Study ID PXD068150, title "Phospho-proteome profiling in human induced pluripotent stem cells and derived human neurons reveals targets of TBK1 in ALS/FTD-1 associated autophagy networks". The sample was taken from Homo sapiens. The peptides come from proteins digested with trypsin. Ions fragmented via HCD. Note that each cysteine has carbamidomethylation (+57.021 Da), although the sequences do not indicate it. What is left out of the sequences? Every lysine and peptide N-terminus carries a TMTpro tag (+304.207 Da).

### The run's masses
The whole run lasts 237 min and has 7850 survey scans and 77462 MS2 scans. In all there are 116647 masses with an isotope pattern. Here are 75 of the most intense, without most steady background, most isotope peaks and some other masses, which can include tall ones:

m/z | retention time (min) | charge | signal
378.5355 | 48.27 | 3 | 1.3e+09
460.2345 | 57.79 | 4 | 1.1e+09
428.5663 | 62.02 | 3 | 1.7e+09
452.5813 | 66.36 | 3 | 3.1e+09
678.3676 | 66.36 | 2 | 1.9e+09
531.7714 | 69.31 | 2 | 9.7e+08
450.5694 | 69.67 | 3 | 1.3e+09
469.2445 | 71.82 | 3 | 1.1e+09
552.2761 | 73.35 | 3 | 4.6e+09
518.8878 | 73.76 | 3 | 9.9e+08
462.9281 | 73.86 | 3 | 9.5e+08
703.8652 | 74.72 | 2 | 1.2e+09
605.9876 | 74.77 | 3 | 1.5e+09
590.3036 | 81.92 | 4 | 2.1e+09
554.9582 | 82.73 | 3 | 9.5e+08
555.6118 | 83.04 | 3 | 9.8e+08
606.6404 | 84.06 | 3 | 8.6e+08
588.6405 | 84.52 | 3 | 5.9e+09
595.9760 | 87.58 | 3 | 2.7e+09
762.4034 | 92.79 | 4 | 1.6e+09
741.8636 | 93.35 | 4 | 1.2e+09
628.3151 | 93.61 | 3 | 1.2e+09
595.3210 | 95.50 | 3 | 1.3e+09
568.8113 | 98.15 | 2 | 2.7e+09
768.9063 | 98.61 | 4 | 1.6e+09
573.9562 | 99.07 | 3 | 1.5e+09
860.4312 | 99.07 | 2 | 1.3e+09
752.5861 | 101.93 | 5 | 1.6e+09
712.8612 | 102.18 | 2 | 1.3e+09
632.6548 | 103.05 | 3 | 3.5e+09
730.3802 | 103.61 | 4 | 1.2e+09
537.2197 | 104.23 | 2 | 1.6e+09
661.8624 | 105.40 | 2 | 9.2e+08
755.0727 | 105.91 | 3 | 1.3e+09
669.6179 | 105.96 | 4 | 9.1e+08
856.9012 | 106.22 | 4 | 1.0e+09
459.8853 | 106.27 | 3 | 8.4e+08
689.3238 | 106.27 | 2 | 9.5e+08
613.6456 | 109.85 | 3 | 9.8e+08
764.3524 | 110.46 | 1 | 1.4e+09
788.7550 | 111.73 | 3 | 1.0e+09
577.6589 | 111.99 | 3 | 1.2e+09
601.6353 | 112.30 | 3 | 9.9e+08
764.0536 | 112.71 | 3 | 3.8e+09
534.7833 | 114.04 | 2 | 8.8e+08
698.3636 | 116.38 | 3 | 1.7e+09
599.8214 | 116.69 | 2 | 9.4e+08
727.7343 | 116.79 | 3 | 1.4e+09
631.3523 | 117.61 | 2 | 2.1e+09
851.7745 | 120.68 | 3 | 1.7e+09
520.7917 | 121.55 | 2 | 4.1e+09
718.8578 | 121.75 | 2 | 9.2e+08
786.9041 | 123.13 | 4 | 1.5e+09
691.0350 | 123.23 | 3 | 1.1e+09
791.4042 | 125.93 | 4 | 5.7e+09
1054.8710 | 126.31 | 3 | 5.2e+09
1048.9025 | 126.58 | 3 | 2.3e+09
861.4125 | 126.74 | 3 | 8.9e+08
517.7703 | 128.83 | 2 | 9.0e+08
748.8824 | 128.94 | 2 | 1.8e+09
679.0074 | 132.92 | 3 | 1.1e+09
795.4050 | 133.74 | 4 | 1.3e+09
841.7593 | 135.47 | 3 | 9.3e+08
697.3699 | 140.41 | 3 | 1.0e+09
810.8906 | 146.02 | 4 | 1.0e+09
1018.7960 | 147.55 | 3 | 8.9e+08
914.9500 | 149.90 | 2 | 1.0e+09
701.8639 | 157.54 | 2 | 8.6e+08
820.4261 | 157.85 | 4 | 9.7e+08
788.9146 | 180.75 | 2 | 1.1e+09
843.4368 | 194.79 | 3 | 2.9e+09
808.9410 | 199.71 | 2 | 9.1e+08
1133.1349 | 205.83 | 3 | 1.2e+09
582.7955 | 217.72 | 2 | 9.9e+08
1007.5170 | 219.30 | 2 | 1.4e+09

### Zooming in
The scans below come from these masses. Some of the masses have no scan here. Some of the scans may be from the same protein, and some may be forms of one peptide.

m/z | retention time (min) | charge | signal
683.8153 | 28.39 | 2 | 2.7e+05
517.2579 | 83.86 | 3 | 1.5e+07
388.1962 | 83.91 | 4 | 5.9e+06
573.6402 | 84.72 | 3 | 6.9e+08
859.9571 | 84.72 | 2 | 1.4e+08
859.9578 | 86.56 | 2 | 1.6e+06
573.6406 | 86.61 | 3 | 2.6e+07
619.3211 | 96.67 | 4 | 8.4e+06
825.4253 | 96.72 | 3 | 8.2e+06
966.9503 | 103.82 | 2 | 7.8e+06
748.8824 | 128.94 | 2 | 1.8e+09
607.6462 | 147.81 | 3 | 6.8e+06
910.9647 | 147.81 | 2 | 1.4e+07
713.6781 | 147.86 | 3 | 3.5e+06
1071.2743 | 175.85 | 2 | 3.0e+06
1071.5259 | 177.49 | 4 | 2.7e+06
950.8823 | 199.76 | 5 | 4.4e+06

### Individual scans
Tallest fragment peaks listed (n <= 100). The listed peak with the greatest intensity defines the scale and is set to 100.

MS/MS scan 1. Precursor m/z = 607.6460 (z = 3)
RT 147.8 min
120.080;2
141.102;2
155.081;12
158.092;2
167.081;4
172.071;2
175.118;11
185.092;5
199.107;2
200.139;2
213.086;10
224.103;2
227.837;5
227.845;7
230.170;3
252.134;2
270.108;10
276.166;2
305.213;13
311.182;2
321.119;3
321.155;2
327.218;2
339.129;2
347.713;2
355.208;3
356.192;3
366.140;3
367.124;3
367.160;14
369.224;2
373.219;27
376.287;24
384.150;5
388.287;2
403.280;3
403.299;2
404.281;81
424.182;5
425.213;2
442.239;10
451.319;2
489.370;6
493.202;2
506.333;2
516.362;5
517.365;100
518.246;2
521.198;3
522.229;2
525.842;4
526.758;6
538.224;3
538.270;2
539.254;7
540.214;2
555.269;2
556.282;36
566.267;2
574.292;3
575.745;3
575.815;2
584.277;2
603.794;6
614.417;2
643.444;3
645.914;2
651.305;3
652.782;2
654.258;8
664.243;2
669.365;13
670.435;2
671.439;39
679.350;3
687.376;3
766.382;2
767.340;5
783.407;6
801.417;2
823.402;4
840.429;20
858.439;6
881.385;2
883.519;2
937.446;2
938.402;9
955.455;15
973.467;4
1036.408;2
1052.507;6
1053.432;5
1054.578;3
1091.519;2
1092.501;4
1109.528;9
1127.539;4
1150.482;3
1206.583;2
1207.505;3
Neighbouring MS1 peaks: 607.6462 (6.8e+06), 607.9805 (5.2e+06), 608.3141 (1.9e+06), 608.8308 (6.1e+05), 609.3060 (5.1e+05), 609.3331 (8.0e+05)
Peak labels: 175.12 y(1)+ +R; 276.17 y(2)+ +T; 373.22 y(3)+ +P; 540.21 y(4)+ +S[Phospho]; 654.26 y(5)+ +N; 767.34 y(6)+ +I; 881.39 y(7)+ +N; 938.40 y(8)+ +G; 1053.43 y(9)+ +D; 1150.48 y(10)+ +P; 575.75 y(10)++; 1207.51 y(11)+ +G; 652.78 y(12)++ +P; 404.28 b(1)+ +V; 517.37 b(2)+ +L; 614.42 b(3)+ +P; 671.44 b(4)+ +G; 883.52 b(6)+ +PD; 1054.58 b(8)+ +GN; 158.09 y(1)-NH3+; 355.21 y(3)-H2O+; 356.19 y(3)-NH3+; 442.24 y(4)-H3PO4+; 556.28 y(5)-H3PO4+; 669.37 y(6)-H3PO4+; 783.41 y(7)-H3PO4+; 840.43 y(8)-H3PO4+; 955.46 y(9)-H3PO4+; 1036.41 y(9)-NH3+; 1052.51 y(10)-H3PO4+; 526.76 y(10)-H3PO4++; 1109.53 y(11)-H3PO4+; 555.27 y(11)-H3PO4++; 1206.58 y(12)-H3PO4+; 603.79 y(12)-H3PO4++; 376.29 a(1)+; 489.37 a(2)+; 643.44 a(4)+; 155.08 int. PG; 172.07 int. GN; 185.09 int. PD-CO; 199.11 int. PT; 213.09 int. PD; 252.13 int. PGP; 270.11 int. GPD; 367.16 int. PGPD; 384.15 int. PDGN; 424.18 int. PGPDG; 538.22 int. PGPDGN; 305.21 whole tag
Top candidate: VLPGPDGNINS[Phospho]PTR
Posterior probability: 0.99

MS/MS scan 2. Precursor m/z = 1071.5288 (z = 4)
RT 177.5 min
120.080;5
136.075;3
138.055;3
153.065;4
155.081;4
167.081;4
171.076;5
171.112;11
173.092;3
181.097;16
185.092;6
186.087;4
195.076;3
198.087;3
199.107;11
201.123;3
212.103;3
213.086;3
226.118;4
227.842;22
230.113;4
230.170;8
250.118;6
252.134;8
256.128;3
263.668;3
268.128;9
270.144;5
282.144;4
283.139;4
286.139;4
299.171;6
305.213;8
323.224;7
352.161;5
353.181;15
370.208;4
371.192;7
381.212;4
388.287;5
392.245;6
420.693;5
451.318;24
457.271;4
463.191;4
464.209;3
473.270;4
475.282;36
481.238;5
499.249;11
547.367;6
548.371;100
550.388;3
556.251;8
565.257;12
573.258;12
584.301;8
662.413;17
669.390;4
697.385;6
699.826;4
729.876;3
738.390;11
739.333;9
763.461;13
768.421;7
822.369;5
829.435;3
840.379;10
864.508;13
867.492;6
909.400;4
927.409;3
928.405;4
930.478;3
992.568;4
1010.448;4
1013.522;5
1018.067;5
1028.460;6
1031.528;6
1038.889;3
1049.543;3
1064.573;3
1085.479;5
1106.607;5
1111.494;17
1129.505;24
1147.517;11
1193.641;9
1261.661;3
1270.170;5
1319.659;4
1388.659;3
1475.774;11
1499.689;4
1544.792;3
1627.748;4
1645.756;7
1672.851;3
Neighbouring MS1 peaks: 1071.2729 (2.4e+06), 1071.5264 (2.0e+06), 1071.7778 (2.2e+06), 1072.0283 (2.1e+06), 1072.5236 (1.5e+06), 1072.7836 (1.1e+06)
Peak labels: 451.32 y(1)+ +K; 548.37 y(2)+ +P; 662.41 y(3)+ +N; 763.46 y(4)+ +T; 864.51 y(5)+ +T; 992.57 y(6)+ +Q; 1106.61 y(7)+ +N; 1193.64 y(8)+ +S; 1475.77 y(11)+ +PGQ; 738.39 y(11)++; 1672.85 y(30)++; 392.25 b(1)+ +S; 573.26 b(2)+ +T[Phospho]; 729.88 y(11)-NH3++; 1544.79 y(12)-H2O+; 1270.17 y(22)-H2O++; 475.28 b(2)-H3PO4+; 739.33 b(4)-H3PO4+; 840.38 b(5)-H3PO4+; 927.41 b(6)-H3PO4+; 1028.46 b(7)-H3PO4+; 1129.51 b(8)-H3PO4+; 1499.69 b(12)-H3PO4+; 1627.75 b(13)-H3PO4+; 155.08 int. PG; 167.08 int. SP-H2O; 171.11 int. LG; 173.09 int. TA; 181.10 int. TP-H2O; 185.09 int. SP; 186.09 int. GQ; 199.11 int. TP; 201.12 int. SL; 212.10 int. NP; 226.12 int. QP; 230.11 int. TQ; 252.13 int. PTA-H2O; 268.13 int. PTS-H2O; 270.14 int. PTA; 283.14 int. PGQ; 286.14 int. PTS; 299.17 int. LGQ; 370.21 int. GQLA; 371.19 int. TPTA; 499.25 int. PTATQ; 584.30 int. PTSLGQ; 305.21 whole tag; 928.41 b(6)-H3PO4+ 13C
Top candidate: ST[Phospho]PS[Phospho]TSTTPTATQPTSLGQLAVQSPGQSNQTTNPK isolated at M+1
Posterior probability: 0.85
Next best: ST[Phospho]PST[Phospho]STTPTATQPTSLGQLAVQSPGQSNQTTNPK isolated at M+1 - 0.05
Same sequence; the site is what is uncertain.

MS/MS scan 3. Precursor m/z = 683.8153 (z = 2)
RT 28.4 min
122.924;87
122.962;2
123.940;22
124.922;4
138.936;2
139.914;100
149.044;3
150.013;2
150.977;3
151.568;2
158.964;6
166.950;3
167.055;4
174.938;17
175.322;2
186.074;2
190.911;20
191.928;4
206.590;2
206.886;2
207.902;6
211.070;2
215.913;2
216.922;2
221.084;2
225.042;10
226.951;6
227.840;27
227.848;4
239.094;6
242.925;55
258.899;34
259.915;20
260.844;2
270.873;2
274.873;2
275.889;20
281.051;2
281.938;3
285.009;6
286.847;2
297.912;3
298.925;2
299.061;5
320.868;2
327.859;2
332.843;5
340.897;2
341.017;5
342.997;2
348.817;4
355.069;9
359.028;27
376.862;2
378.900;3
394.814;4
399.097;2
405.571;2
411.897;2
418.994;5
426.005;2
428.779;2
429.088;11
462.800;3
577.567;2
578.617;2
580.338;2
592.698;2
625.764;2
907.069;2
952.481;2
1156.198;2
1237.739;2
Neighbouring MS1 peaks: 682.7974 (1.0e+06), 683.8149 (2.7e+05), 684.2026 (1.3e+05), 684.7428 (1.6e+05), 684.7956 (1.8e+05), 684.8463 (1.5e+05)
Peak labels: none
Top candidate: none found

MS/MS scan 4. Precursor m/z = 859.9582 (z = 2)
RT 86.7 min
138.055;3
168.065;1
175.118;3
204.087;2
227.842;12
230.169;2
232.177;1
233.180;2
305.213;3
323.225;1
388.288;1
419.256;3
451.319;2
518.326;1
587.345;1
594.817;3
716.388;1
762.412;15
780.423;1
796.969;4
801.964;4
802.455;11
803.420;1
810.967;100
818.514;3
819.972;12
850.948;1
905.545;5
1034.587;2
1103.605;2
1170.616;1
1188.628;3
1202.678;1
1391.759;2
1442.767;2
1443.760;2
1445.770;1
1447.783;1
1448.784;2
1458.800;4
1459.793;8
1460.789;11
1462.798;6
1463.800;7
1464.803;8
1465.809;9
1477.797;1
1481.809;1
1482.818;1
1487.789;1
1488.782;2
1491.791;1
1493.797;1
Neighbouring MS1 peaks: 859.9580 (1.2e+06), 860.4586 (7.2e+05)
Peak labels: 451.32 y(1)+ +K; 818.51 y(4)+ +PNR; 905.55 y(5)+ +S; 1034.59 y(6)+ +E; 419.26 b(1)+ +N; 518.33 b(2)+ +V; 1103.61 y(7)-H3PO4+; 1202.68 y(8)-H3PO4+; 587.35 b(3)-H3PO4+; 716.39 b(4)-H3PO4+; 803.42 b(5)-H3PO4+; 1170.62 b(8)-H3PO4+; 810.97 parent-H3PO4++; 850.95 parent-H2O++; 305.21 whole tag
Top candidate: NVS[Phospho]ESPNRK
Posterior probability: 0.99

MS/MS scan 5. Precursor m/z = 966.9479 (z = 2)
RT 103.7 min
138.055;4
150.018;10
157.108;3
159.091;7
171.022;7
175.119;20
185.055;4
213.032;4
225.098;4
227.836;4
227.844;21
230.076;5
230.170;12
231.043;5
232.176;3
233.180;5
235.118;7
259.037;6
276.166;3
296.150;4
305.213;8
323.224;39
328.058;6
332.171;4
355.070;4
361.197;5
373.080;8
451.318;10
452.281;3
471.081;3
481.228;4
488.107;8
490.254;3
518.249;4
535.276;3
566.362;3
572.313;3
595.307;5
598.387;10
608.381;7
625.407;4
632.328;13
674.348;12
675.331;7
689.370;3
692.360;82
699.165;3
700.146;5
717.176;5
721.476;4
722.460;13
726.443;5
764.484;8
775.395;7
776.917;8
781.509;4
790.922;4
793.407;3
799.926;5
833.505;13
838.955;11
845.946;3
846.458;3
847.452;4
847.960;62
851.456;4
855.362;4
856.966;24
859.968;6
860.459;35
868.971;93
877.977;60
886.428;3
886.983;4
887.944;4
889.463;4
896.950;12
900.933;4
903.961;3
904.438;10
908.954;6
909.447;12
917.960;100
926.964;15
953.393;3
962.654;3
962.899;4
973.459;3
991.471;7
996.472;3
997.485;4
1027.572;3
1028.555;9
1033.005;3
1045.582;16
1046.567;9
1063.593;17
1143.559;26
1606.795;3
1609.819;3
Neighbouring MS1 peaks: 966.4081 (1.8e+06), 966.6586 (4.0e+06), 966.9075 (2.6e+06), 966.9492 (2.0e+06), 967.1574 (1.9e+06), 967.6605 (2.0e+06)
Peak labels: 175.12 y(1)+ +R; 361.20 y(2)+ +W; 595.31 y(4)+ +PH; 692.36 y(5)+ +P; 452.28 b(1)+ +F; 608.38 b(2)+ +R; 764.48 b(3)+ +R; 157.11 y(1)-H2O+; 481.23 y(3)-NH3+; 675.33 y(5)-NH3+; 775.40 y(6)-H3PO4+; 855.36 y(6)-H2O+; 904.44 y(7)-H3PO4+; 833.51 b(4)-H3PO4+; 1143.56 b(6)-H3PO4+; 917.96 parent-H3PO4++; 332.17 int. PPH; 518.25 int. PPHW; 159.09 W immonium; 305.21 whole tag
Top candidate: FRRS[Phospho]ET[Phospho]PPHWR
Posterior probability: 0.99

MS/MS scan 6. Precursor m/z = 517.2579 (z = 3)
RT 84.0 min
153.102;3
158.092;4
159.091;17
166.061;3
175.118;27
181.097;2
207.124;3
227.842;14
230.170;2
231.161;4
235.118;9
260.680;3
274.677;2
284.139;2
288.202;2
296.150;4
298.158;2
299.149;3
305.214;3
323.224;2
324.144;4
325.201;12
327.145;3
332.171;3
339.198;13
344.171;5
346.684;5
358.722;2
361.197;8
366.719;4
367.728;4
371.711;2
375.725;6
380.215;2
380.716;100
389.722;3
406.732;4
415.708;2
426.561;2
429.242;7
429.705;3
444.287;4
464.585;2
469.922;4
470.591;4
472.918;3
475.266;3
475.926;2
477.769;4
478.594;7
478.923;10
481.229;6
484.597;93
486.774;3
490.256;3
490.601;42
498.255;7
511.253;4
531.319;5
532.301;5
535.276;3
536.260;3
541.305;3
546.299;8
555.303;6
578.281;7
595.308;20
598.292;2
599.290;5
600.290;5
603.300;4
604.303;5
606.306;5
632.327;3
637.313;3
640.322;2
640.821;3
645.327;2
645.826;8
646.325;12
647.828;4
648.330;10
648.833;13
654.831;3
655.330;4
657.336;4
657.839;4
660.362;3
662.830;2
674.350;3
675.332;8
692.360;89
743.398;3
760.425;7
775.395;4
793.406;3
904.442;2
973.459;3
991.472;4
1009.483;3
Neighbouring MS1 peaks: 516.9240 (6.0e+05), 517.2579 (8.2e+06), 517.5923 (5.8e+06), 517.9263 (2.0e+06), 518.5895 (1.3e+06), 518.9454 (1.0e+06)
Relative to scan 5, the neutral mass is about 383.13 Da lighter. The peaks in common include that scan's y(1)+, y(2)+, y(4)+ and y(5)+.
Peak labels: 175.12 y(1)+ +R; 361.20 y(2)+ +W; 498.26 y(3)+ +H; 595.31 y(4)+ +P; 298.16 y(4)++; 692.36 y(5)+ +P; 346.68 y(5)++; 231.16 b(1)++ +R; 274.68 b(2)++ +S; 339.20 b(3)++ +E; 429.71 b(4)++ +T[Phospho]; 158.09 y(1)-NH3+; 344.17 y(2)-NH3+; 481.23 y(3)-NH3+; 578.28 y(4)-NH3+; 675.33 y(5)-NH3+; 775.40 y(6)-H3PO4+; 904.44 y(7)-H3PO4+; 991.47 y(8)-H3PO4+; 531.32 b(2)-NH3+; 660.36 b(3)-NH3+; 760.43 b(4)-H3PO4+; 380.72 b(4)-H3PO4++; 429.24 b(5)-H3PO4++; 477.77 b(6)-H3PO4++; 546.30 b(7)-H3PO4++; 484.60 parent-H3PO4+++; 511.25 parent-H2O+++; 207.12 int. PH-CO; 235.12 int. PH; 296.15 int. HW-CO; 324.14 int. HW; 332.17 int. PPH; 159.09 W immonium; 305.21 whole tag
Top candidate: RSET[Phospho]PPHWR
Posterior probability: 0.99

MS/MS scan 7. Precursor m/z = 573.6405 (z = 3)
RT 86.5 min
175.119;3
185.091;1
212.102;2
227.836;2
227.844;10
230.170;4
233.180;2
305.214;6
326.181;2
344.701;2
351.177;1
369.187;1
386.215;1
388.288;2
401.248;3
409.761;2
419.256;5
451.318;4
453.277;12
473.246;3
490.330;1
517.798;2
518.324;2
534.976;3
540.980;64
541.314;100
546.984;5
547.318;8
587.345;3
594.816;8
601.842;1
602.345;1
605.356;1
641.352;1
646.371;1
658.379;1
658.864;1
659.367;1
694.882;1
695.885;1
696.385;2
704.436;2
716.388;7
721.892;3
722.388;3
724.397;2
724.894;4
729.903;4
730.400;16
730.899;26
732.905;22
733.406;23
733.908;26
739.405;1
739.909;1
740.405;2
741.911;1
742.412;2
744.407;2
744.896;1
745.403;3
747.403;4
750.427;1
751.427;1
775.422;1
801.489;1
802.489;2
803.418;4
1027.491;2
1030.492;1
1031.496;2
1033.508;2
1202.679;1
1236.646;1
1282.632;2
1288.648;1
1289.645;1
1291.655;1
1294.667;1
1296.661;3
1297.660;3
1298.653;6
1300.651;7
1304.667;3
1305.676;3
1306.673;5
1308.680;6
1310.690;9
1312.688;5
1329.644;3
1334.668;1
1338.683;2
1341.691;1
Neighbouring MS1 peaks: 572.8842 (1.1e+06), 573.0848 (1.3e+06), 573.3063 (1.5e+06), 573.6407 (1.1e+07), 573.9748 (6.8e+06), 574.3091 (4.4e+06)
The same neutral mass as scan 4, at another charge and at about the same time. Shared peaks include scan 4's b(1)+, b(2)+ and y(1)+.
Peak labels: 451.32 y(1)+ +K; 409.76 y(4)++ +PNR; 453.28 y(5)++ +S; 517.80 y(6)++ +E; 1300.65 y(8)+ +VS[Phospho]; 419.26 b(1)+ +N; 518.32 b(2)+ +V; 704.44 y(3)-NH3+; 801.49 y(4)-NH3+; 401.25 y(4)-NH3++; 1202.68 y(8)-H3PO4+; 1282.63 y(8)-H2O+; 601.84 y(8)-H3PO4++; 587.35 b(3)-H3PO4+; 716.39 b(4)-H3PO4+; 803.42 b(5)-H3PO4+; 490.33 a(2)+; 540.98 parent-H3PO4+++; 305.21 whole tag; 541.31 parent-H3PO4+++ 13C; 602.35 y(8)-H3PO4++ 13C
Top candidate: NVS[Phospho]ESPNRK
Posterior probability: 0.95
Next best: NVSES[Phospho]PNRK - 0.05
Same sequence; the site is what is uncertain.

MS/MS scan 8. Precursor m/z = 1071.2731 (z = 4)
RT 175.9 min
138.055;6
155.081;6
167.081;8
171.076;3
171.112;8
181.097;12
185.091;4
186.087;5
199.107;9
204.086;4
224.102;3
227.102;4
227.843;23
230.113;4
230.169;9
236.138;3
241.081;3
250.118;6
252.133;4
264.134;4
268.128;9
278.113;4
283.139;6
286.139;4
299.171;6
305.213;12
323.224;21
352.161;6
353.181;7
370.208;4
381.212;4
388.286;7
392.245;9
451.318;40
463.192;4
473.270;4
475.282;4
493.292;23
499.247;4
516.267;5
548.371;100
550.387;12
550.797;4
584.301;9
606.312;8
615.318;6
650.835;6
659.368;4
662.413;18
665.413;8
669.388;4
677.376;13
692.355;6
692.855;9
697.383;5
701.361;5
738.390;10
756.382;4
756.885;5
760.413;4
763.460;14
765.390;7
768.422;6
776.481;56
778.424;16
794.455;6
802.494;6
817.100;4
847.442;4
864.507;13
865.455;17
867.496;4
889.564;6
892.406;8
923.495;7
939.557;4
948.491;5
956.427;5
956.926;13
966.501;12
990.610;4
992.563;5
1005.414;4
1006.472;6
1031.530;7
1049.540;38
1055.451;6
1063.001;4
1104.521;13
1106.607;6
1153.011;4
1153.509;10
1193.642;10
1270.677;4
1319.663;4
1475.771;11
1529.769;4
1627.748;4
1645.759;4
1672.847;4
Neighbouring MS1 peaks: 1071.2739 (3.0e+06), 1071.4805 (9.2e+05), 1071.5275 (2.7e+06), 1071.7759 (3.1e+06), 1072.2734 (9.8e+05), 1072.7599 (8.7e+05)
Peak labels: 451.32 y(1)+ +K; 548.37 y(2)+ +P; 662.41 y(3)+ +N; 763.46 y(4)+ +T; 864.51 y(5)+ +T; 992.56 y(6)+ +Q; 1106.61 y(7)+ +N; 1193.64 y(8)+ +S; 1475.77 y(11)+ +PGQ; 738.39 y(11)++; 392.25 b(1)+ +S; 493.29 b(2)+ +T; 677.38 b(4)+ +PS; 778.42 b(5)+ +T; 865.46 b(6)+ +S; 966.50 b(7)+ +T; 1645.76 b(13)+; 1672.85 y(13)-H3PO4+; 475.28 b(2)-H2O+; 659.37 b(4)-H2O+; 760.41 b(5)-H2O+; 847.44 b(6)-H2O+; 948.49 b(7)-H2O+; 1049.54 b(8)-H3PO4+; 1627.75 b(13)-H2O+; 155.08 int. PG; 167.08 int. PS-H2O; 171.11 int. LG; 181.10 int. TP-H2O; 185.09 int. PS; 186.09 int. GQ; 199.11 int. TP; 230.11 int. TQ; 268.13 int. TPS-H2O; 283.14 int. PGQ; 286.14 int. TPS; 299.17 int. LGQ; 370.21 int. GQLA; 499.25 int. PTATQ; 584.30 int. PTSLGQ; 305.21 whole tag
Top candidate: STPSTSTT[Phospho]PTATQPTSLGQLAVQS[Phospho]PGQSNQTTNPK
Posterior probability: 0.50
Next best: STPSTSTT[Phospho]PTATQPTS[Phospho]LGQLAVQSPGQSNQTTNPK - 0.15; STPSTSTT[Phospho]PTATQPT[Phospho]SLGQLAVQSPGQSNQTTNPK - 0.10; STPSTSTT[Phospho]PTAT[Phospho]QPTSLGQLAVQSPGQSNQTTNPK - 0.05
Same sequence; the site is what is uncertain.

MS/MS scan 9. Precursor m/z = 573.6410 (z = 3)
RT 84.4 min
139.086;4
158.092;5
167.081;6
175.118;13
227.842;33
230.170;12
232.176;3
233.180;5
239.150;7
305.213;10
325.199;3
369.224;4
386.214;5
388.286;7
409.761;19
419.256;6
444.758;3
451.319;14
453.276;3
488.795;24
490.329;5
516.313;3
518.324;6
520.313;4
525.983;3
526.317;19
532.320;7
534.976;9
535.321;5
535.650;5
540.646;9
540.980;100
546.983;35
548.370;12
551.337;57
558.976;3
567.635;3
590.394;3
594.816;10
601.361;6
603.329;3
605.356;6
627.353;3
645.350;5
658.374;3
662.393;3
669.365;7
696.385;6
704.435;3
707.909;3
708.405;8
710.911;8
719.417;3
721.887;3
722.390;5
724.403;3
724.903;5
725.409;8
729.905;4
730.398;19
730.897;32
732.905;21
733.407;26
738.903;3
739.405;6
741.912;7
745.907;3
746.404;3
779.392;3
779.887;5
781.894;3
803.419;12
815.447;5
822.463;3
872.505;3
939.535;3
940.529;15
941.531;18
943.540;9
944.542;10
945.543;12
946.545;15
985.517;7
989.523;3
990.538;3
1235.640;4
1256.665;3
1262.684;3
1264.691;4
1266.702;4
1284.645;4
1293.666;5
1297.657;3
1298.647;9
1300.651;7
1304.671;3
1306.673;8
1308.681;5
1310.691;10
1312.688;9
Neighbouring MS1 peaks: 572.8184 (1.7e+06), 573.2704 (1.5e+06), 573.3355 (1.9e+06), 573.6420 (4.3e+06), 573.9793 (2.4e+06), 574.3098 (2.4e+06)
Same neutral mass as scan 4, at another charge, but 2 min earlier. A modification may sit on another residue here, which would move the fragments between the two sites. Shared peaks include that scan's b(1)+, b(2)+ and y(1)+.
Peak labels: 451.32 y(1)+ +K; 409.76 y(4)++ +PNR; 985.52 y(5)+ +S[Phospho]; 1300.65 y(8)+ +VSE; 419.26 b(1)+ +N; 518.32 b(2)+ +V; 605.36 b(3)+ +S; 590.39 y(2)-NH3+; 704.44 y(3)-NH3+; 803.42 b(5)-H3PO4+; 490.33 a(2)+; 540.98 parent-H3PO4+++; 567.64 parent-H2O+++; 305.21 whole tag
Top candidate: NVSES[Phospho]PNRK
Posterior probability: 0.95

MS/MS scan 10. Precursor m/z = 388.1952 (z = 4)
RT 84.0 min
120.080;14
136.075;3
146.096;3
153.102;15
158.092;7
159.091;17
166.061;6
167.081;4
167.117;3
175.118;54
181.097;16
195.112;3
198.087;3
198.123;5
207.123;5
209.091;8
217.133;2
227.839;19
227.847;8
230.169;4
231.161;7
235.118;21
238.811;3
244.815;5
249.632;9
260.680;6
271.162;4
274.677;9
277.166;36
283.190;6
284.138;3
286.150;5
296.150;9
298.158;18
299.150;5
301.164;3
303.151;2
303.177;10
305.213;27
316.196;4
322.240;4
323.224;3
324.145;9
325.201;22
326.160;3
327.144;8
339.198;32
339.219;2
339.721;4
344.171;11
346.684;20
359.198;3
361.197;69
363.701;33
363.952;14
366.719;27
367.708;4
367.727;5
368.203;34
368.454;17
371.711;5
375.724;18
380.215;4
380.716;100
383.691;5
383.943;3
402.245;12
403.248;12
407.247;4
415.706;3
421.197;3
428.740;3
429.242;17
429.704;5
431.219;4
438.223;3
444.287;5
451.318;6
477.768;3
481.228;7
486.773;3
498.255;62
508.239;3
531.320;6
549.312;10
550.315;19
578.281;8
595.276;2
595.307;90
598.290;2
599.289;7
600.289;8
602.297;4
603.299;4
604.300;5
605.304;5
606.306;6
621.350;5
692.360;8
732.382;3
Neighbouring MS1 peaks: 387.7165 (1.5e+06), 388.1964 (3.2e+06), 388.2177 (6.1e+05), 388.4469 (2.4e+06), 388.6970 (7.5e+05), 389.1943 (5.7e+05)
Same neutral mass as scan 6, in a different charge state and at about the same time. Shared peaks include that scan's b(4)++, y(1)+, y(2)+, y(3)+, y(4)+, y(4)++, y(5)+ and y(5)++.
Peak labels: 175.12 y(1)+ +R; 361.20 y(2)+ +W; 498.26 y(3)+ +H; 249.63 y(3)++; 595.31 y(4)+ +P; 298.16 y(4)++; 692.36 y(5)+ +P; 346.68 y(5)++; 231.16 b(1)++ +R; 274.68 b(2)++ +S; 339.20 b(3)++ +E; 429.70 b(4)++ +T[Phospho]; 158.09 y(1)-NH3+; 344.17 y(2)-NH3+; 481.23 y(3)-NH3+; 578.28 y(4)-NH3+; 531.32 b(2)-NH3+; 380.72 b(4)-H3PO4++; 429.24 b(5)-H3PO4++; 477.77 b(6)-H3PO4++; 363.70 parent-H3PO4++++; 383.69 parent-H2O++++; 167.12 int. PP-CO; 195.11 int. PP; 207.12 int. PH-CO; 235.12 int. PH; 296.15 int. HW-CO; 324.15 int. HW; 421.20 int. PHW; 159.09 W immonium; 305.21 whole tag; 363.95 parent-H3PO4++++ 13C; 383.94 parent-H2O++++ 13C
Top candidate: RSET[Phospho]PPHWR
Posterior probability: 0.99

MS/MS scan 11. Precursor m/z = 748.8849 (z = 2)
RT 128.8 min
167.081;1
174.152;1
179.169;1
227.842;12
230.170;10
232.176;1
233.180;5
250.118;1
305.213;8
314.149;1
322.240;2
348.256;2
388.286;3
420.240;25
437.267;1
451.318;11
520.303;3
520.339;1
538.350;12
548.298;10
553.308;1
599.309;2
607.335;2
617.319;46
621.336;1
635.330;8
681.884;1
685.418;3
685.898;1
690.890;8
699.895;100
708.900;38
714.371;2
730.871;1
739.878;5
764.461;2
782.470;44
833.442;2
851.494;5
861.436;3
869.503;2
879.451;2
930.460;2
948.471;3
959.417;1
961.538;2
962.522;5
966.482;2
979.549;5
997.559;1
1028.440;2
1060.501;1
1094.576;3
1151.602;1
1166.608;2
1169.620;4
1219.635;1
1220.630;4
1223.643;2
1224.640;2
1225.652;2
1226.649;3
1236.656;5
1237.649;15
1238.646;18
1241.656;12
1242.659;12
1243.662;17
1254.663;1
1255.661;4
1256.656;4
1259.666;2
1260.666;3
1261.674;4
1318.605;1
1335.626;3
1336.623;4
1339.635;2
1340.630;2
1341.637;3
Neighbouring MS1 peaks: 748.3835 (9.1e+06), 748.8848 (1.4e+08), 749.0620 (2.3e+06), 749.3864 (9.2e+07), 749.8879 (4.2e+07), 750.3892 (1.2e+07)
Peak labels: 451.32 y(1)+ +K; 538.35 y(2)+ +S; 685.42 y(3)+ +F; 782.47 y(4)+ +P; 420.24 b(1)+ +D; 548.30 b(2)+ +Q; 959.42 b(5)+ +S[Phospho]PF; 520.34 y(2)-H2O+; 764.46 y(4)-H2O+; 851.49 y(5)-H3PO4+; 979.55 y(6)-H3PO4+; 1060.50 y(6)-NH3+; 617.32 b(3)-H3PO4+; 714.37 b(4)-H3PO4+; 861.44 b(5)-H3PO4+; 948.47 b(6)-H3PO4+; 1028.44 b(6)-H2O+; 520.30 a(2)+; 699.90 parent-H3PO4++; 739.88 parent-H2O++; 305.21 whole tag
Top candidate: DQS[Phospho]PFSK
Posterior probability: 0.99

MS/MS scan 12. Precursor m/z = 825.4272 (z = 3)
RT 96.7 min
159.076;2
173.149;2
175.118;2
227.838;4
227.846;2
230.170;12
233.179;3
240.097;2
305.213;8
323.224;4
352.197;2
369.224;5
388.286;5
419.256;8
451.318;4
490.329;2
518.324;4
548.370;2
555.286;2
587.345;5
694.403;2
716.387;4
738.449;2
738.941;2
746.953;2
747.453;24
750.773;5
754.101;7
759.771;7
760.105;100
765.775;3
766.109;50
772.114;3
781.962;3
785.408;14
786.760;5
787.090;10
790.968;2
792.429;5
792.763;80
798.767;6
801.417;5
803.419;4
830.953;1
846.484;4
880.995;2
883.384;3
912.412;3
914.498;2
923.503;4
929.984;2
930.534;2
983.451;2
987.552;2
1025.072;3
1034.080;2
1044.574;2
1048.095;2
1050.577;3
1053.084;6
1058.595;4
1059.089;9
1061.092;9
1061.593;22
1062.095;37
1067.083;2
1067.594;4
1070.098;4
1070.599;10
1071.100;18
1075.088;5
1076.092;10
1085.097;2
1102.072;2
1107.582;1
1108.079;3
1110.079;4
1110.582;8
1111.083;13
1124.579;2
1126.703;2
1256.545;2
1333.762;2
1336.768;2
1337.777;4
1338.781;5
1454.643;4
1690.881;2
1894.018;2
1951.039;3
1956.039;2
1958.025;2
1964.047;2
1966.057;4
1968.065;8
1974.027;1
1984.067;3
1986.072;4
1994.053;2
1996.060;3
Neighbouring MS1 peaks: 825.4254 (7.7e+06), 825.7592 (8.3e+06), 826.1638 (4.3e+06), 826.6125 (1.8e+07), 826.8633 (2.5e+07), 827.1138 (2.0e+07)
Compared with scan 4, the neutral mass is about 755.36 Da heavier. Recurring here: scan 4's b(1)+, b(2)+ and y(1)+.
Peak labels: 451.32 y(1)+ +K; 694.40 y(3)+ +NE; 1126.70 y(4)+ +K; 747.45 y(7)++ +PNR; 830.95 y(8)++ +S[Phospho]; 419.26 b(1)+ +N; 518.32 b(2)+ +V; 738.45 y(7)-H2O++; 738.94 y(7)-NH3++; 781.96 y(8)-H3PO4++; 846.48 y(9)-H3PO4++; 929.98 y(10)-H3PO4++; 1958.03 y(11)-H3PO4+; 587.35 b(3)-H3PO4+; 716.39 b(4)-H3PO4+; 883.38 b(5)-H3PO4+; 490.33 a(2)+; 792.76 parent-H3PO4+++; 305.21 whole tag
Top candidate: NVS[Phospho]ES[Phospho]PNRKNEK
Posterior probability: 0.99

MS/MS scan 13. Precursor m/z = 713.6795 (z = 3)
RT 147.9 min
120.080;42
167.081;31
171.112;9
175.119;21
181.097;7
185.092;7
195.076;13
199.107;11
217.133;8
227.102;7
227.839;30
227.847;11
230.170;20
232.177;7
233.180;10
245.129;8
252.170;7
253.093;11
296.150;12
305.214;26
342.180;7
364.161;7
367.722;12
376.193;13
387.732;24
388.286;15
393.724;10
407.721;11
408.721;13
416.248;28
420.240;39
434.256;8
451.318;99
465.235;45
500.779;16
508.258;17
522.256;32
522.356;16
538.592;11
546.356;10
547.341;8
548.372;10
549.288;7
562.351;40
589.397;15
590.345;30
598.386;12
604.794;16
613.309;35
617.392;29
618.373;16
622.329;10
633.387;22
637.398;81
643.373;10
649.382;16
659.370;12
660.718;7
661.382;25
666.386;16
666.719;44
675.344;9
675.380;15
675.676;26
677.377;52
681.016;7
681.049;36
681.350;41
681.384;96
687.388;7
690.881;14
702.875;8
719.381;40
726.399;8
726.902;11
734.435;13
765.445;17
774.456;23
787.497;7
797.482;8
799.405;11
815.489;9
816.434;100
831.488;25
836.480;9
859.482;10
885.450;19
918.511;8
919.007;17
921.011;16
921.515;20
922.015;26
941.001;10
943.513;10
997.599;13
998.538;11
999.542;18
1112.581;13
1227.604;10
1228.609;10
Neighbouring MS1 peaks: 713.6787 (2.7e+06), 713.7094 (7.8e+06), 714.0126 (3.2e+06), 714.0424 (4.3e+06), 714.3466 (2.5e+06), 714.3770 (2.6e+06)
Peak labels: 175.12 y(1)+ +R; 376.19 y(3)+ +NS; 622.33 y(5)+ +FV; 719.38 y(6)+ +P; 816.43 y(7)+ +P; 408.72 y(7)++; 420.24 b(1)+ +D; 590.35 b(3)+ +LG; 677.38 b(4)+ +S; 407.72 b(5)++ +H; 465.24 b(6)++ +D; 522.26 b(7)++ +N; 799.41 y(7)-NH3+; 885.45 y(8)-H3PO4+; 998.54 y(9)-H3PO4+; 1112.58 y(10)-H3PO4+; 1227.60 y(11)-H3PO4+; 659.37 b(4)-H2O+; 613.31 b(9)-H3PO4++; 562.35 a(3)+; 649.38 a(4)+; 681.02 parent-H3PO4+++; 342.18 int. PPF; 120.08 F immonium; 305.21 whole tag; 1228.61 y(11)-H3PO4+ 13C
Top candidate: DLGSHDNLS[Phospho]PPFVNSR
Posterior probability: 0.99

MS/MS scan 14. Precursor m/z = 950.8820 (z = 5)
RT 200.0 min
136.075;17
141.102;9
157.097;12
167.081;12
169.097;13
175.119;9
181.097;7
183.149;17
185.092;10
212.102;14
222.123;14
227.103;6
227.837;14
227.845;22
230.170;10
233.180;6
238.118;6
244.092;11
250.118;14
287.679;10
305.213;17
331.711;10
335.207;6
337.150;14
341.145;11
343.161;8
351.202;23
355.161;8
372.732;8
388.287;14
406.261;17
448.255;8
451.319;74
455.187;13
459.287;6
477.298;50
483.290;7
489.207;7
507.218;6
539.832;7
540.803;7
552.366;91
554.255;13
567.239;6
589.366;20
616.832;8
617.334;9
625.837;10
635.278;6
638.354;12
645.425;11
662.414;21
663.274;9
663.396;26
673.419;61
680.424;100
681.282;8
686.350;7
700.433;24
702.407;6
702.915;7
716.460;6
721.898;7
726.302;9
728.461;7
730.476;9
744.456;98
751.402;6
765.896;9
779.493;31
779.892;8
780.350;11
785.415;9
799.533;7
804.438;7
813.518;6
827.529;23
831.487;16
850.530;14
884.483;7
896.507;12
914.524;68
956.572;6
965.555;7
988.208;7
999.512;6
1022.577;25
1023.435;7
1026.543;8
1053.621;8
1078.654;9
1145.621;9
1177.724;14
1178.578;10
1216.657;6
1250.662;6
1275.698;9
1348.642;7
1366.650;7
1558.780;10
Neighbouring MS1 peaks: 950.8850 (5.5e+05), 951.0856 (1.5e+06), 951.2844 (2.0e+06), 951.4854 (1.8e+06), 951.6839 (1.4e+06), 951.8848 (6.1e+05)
Peak labels: 451.32 y(1)+ +K; 552.37 y(2)+ +T; 680.42 y(3)+ +Q; 779.49 y(4)+ +V; 850.53 y(5)+ +A; 965.56 y(6)+ +D; 1022.58 y(7)+ +G; 406.26 b(1)+ +T; 477.30 b(2)+ +A; 673.42 b(4)+ +PV; 744.46 b(5)+ +A; 831.49 b(6)+ +S; 662.41 y(3)-H2O+; 663.40 y(3)-NH3+; 331.71 y(3)-H2O++; 459.29 b(2)-H2O+; 914.52 b(7)-H3PO4+; 1178.58 b(9)-H2O+; 1366.65 b(11)-H3PO4+; 645.43 a(4)+; 716.46 a(5)+; 141.10 int. AP-CO; 157.10 int. VG; 167.08 int. PS-H2O; 169.10 int. AP; 185.09 int. PS; 212.10 int. PN; 227.10 int. PE; 244.09 int. NE; 341.15 int. EPN; 343.16 int. ENV; 455.19 int. PNEN; 489.21 int. T[Phospho]PIP; 554.26 int. PNENV; 567.24 int. PEPNE; 663.27 int. PSST[Phospho]PI; 681.28 int. PEPNEN; 728.46 int. PPTK; 730.48 int. PTKV; 827.53 int. PPTKV; 956.57 int. PTKVPE; 305.21 whole tag
Top candidate: TAPVAST[Phospho]PSST[Phospho]PIPALS[Phospho]PPTKVPEPNENVGDAVQTK
Posterior probability: 0.30
Next best: TAPVAST[Phospho]PS[Phospho]STPIPALS[Phospho]PPTKVPEPNENVGDAVQTK - 0.25; TAPVAST[Phospho]PSS[Phospho]TPIPALS[Phospho]PPTKVPEPNENVGDAVQTK - 0.10
Same sequence; the site is what is uncertain.

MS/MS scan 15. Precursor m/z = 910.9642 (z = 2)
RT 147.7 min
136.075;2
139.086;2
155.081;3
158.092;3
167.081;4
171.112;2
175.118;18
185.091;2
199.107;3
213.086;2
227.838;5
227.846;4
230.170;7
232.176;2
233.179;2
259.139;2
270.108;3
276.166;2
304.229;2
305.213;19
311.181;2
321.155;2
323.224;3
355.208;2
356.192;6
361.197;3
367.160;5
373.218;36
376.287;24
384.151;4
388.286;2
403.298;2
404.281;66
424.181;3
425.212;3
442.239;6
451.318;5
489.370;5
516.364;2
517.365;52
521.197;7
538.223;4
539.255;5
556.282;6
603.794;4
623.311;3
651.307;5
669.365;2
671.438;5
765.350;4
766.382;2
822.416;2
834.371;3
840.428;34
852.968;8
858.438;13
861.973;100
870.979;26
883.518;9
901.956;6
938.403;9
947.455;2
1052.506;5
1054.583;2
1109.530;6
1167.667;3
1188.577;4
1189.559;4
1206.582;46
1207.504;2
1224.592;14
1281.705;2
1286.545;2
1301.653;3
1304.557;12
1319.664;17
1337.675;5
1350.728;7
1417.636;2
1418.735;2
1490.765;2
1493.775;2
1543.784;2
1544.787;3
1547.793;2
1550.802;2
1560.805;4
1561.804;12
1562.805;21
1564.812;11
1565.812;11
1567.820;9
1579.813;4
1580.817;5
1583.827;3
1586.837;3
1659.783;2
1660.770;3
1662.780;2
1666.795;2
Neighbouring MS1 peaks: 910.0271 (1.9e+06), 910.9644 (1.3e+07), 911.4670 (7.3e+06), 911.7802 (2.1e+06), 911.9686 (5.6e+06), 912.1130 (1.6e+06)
Same neutral mass as scan 1, in a different charge state and at about the same time. Shared peaks include that scan's b(4)+, b(6)+, b(8)+, y(1)+, y(2)+, y(3)+, y(8)+ and y(11)+.
Peak labels: 175.12 y(1)+ +R; 276.17 y(2)+ +T; 373.22 y(3)+ +P; 938.40 y(8)+; 1207.50 y(11)+ +GPD; 1304.56 y(12)+ +P; 1417.64 y(13)+ +L; 404.28 b(1)+ +V; 517.37 b(2)+ +L; 671.44 b(4)+ +PG; 883.52 b(6)+ +PD; 1054.58 b(8)+ +GN; 1167.67 b(9)+ +I; 1281.71 b(10)+ +N; 158.09 y(1)-NH3+; 259.14 y(2)-NH3+; 355.21 y(3)-H2O+; 356.19 y(3)-NH3+; 442.24 y(4)-H3PO4+; 556.28 y(5)-H3PO4+; 669.37 y(6)-H3PO4+; 840.43 y(8)-H3PO4+; 1052.51 y(10)-H3PO4+; 1109.53 y(11)-H3PO4+; 1206.58 y(12)-H3PO4+; 1286.55 y(12)-H2O+; 603.79 y(12)-H3PO4++; 1319.66 y(13)-H3PO4+; 1350.73 b(11)-H3PO4+; 376.29 a(1)+; 489.37 a(2)+; 861.97 parent-H3PO4++; 901.96 parent-H2O++; 155.08 int. PG; 171.11 int. PT-CO; 185.09 int. PD-CO; 199.11 int. PT; 213.09 int. PD; 270.11 int. GPD; 367.16 int. PGPD; 384.15 int. PDGN; 424.18 int. PGPDG; 538.22 int. PGPDGN; 305.21 whole tag
Top candidate: VLPGPDGNINS[Phospho]PTR
Posterior probability: 0.99

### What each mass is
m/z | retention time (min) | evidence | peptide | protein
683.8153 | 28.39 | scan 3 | unknown | -
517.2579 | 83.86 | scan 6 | RSET[Phospho]PPHWR | PPIG
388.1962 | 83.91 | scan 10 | RSET[Phospho]PPHWR | PPIG
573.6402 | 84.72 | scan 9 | NVSES[Phospho]PNRK | PPIG
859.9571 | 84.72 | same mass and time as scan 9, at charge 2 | NVSES[Phospho]PNRK | PPIG
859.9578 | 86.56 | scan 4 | NVS[Phospho]ESPNRK | PPIG
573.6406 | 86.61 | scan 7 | NVS[Phospho]ESPNRK (site uncertain) | PPIG
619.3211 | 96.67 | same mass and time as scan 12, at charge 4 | NVS[Phospho]ES[Phospho]PNRKNEK | PPIG
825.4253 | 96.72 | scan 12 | NVS[Phospho]ES[Phospho]PNRKNEK | PPIG
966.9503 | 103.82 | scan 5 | FRRS[Phospho]ET[Phospho]PPHWR | PPIG
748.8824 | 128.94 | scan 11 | DQS[Phospho]PFSK | PPIG
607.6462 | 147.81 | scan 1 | VLPGPDGNINS[Phospho]PTR | POGZ
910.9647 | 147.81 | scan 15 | VLPGPDGNINS[Phospho]PTR | POGZ
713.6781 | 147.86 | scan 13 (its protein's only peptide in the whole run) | DLGSHDNLS[Phospho]PPFVNSR | TCF4 (rests on one peptide)
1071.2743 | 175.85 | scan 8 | STPSTSTT[Phospho]PTATQPTSLGQLAVQS[Phospho]PGQSNQTTNPK (uncertain) | POGZ, if the peptide is right
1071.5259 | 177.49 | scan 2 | ST[Phospho]PS[Phospho]TSTTPTATQPTSLGQLAVQSPGQSNQTTNPK isolated at M+1 (site uncertain) | POGZ
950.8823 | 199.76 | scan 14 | TAPVAST[Phospho]PSST[Phospho]PIPALS[Phospho]PPTKVPEPNENVGDAVQTK (only a guess) | POGZ, if the peptide is right

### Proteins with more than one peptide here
- Scans 1, 2 and 15: 2 peptides of Pogo transposable element with ZNF domain (POGZ, Q7Z3K3). These scans cover residues 251-285 and 1328-1341 of its 1410 residues. Scans 8 and 14 may belong here too.
- Scans 4, 5, 6, 7, 9, 10, 11 and 12: 5 peptides of Peptidyl-prolyl cis-trans isomerase G (PPIG, Q13427). These scans cover residues 353-363, 411-422 and 685-691 of its 754 residues.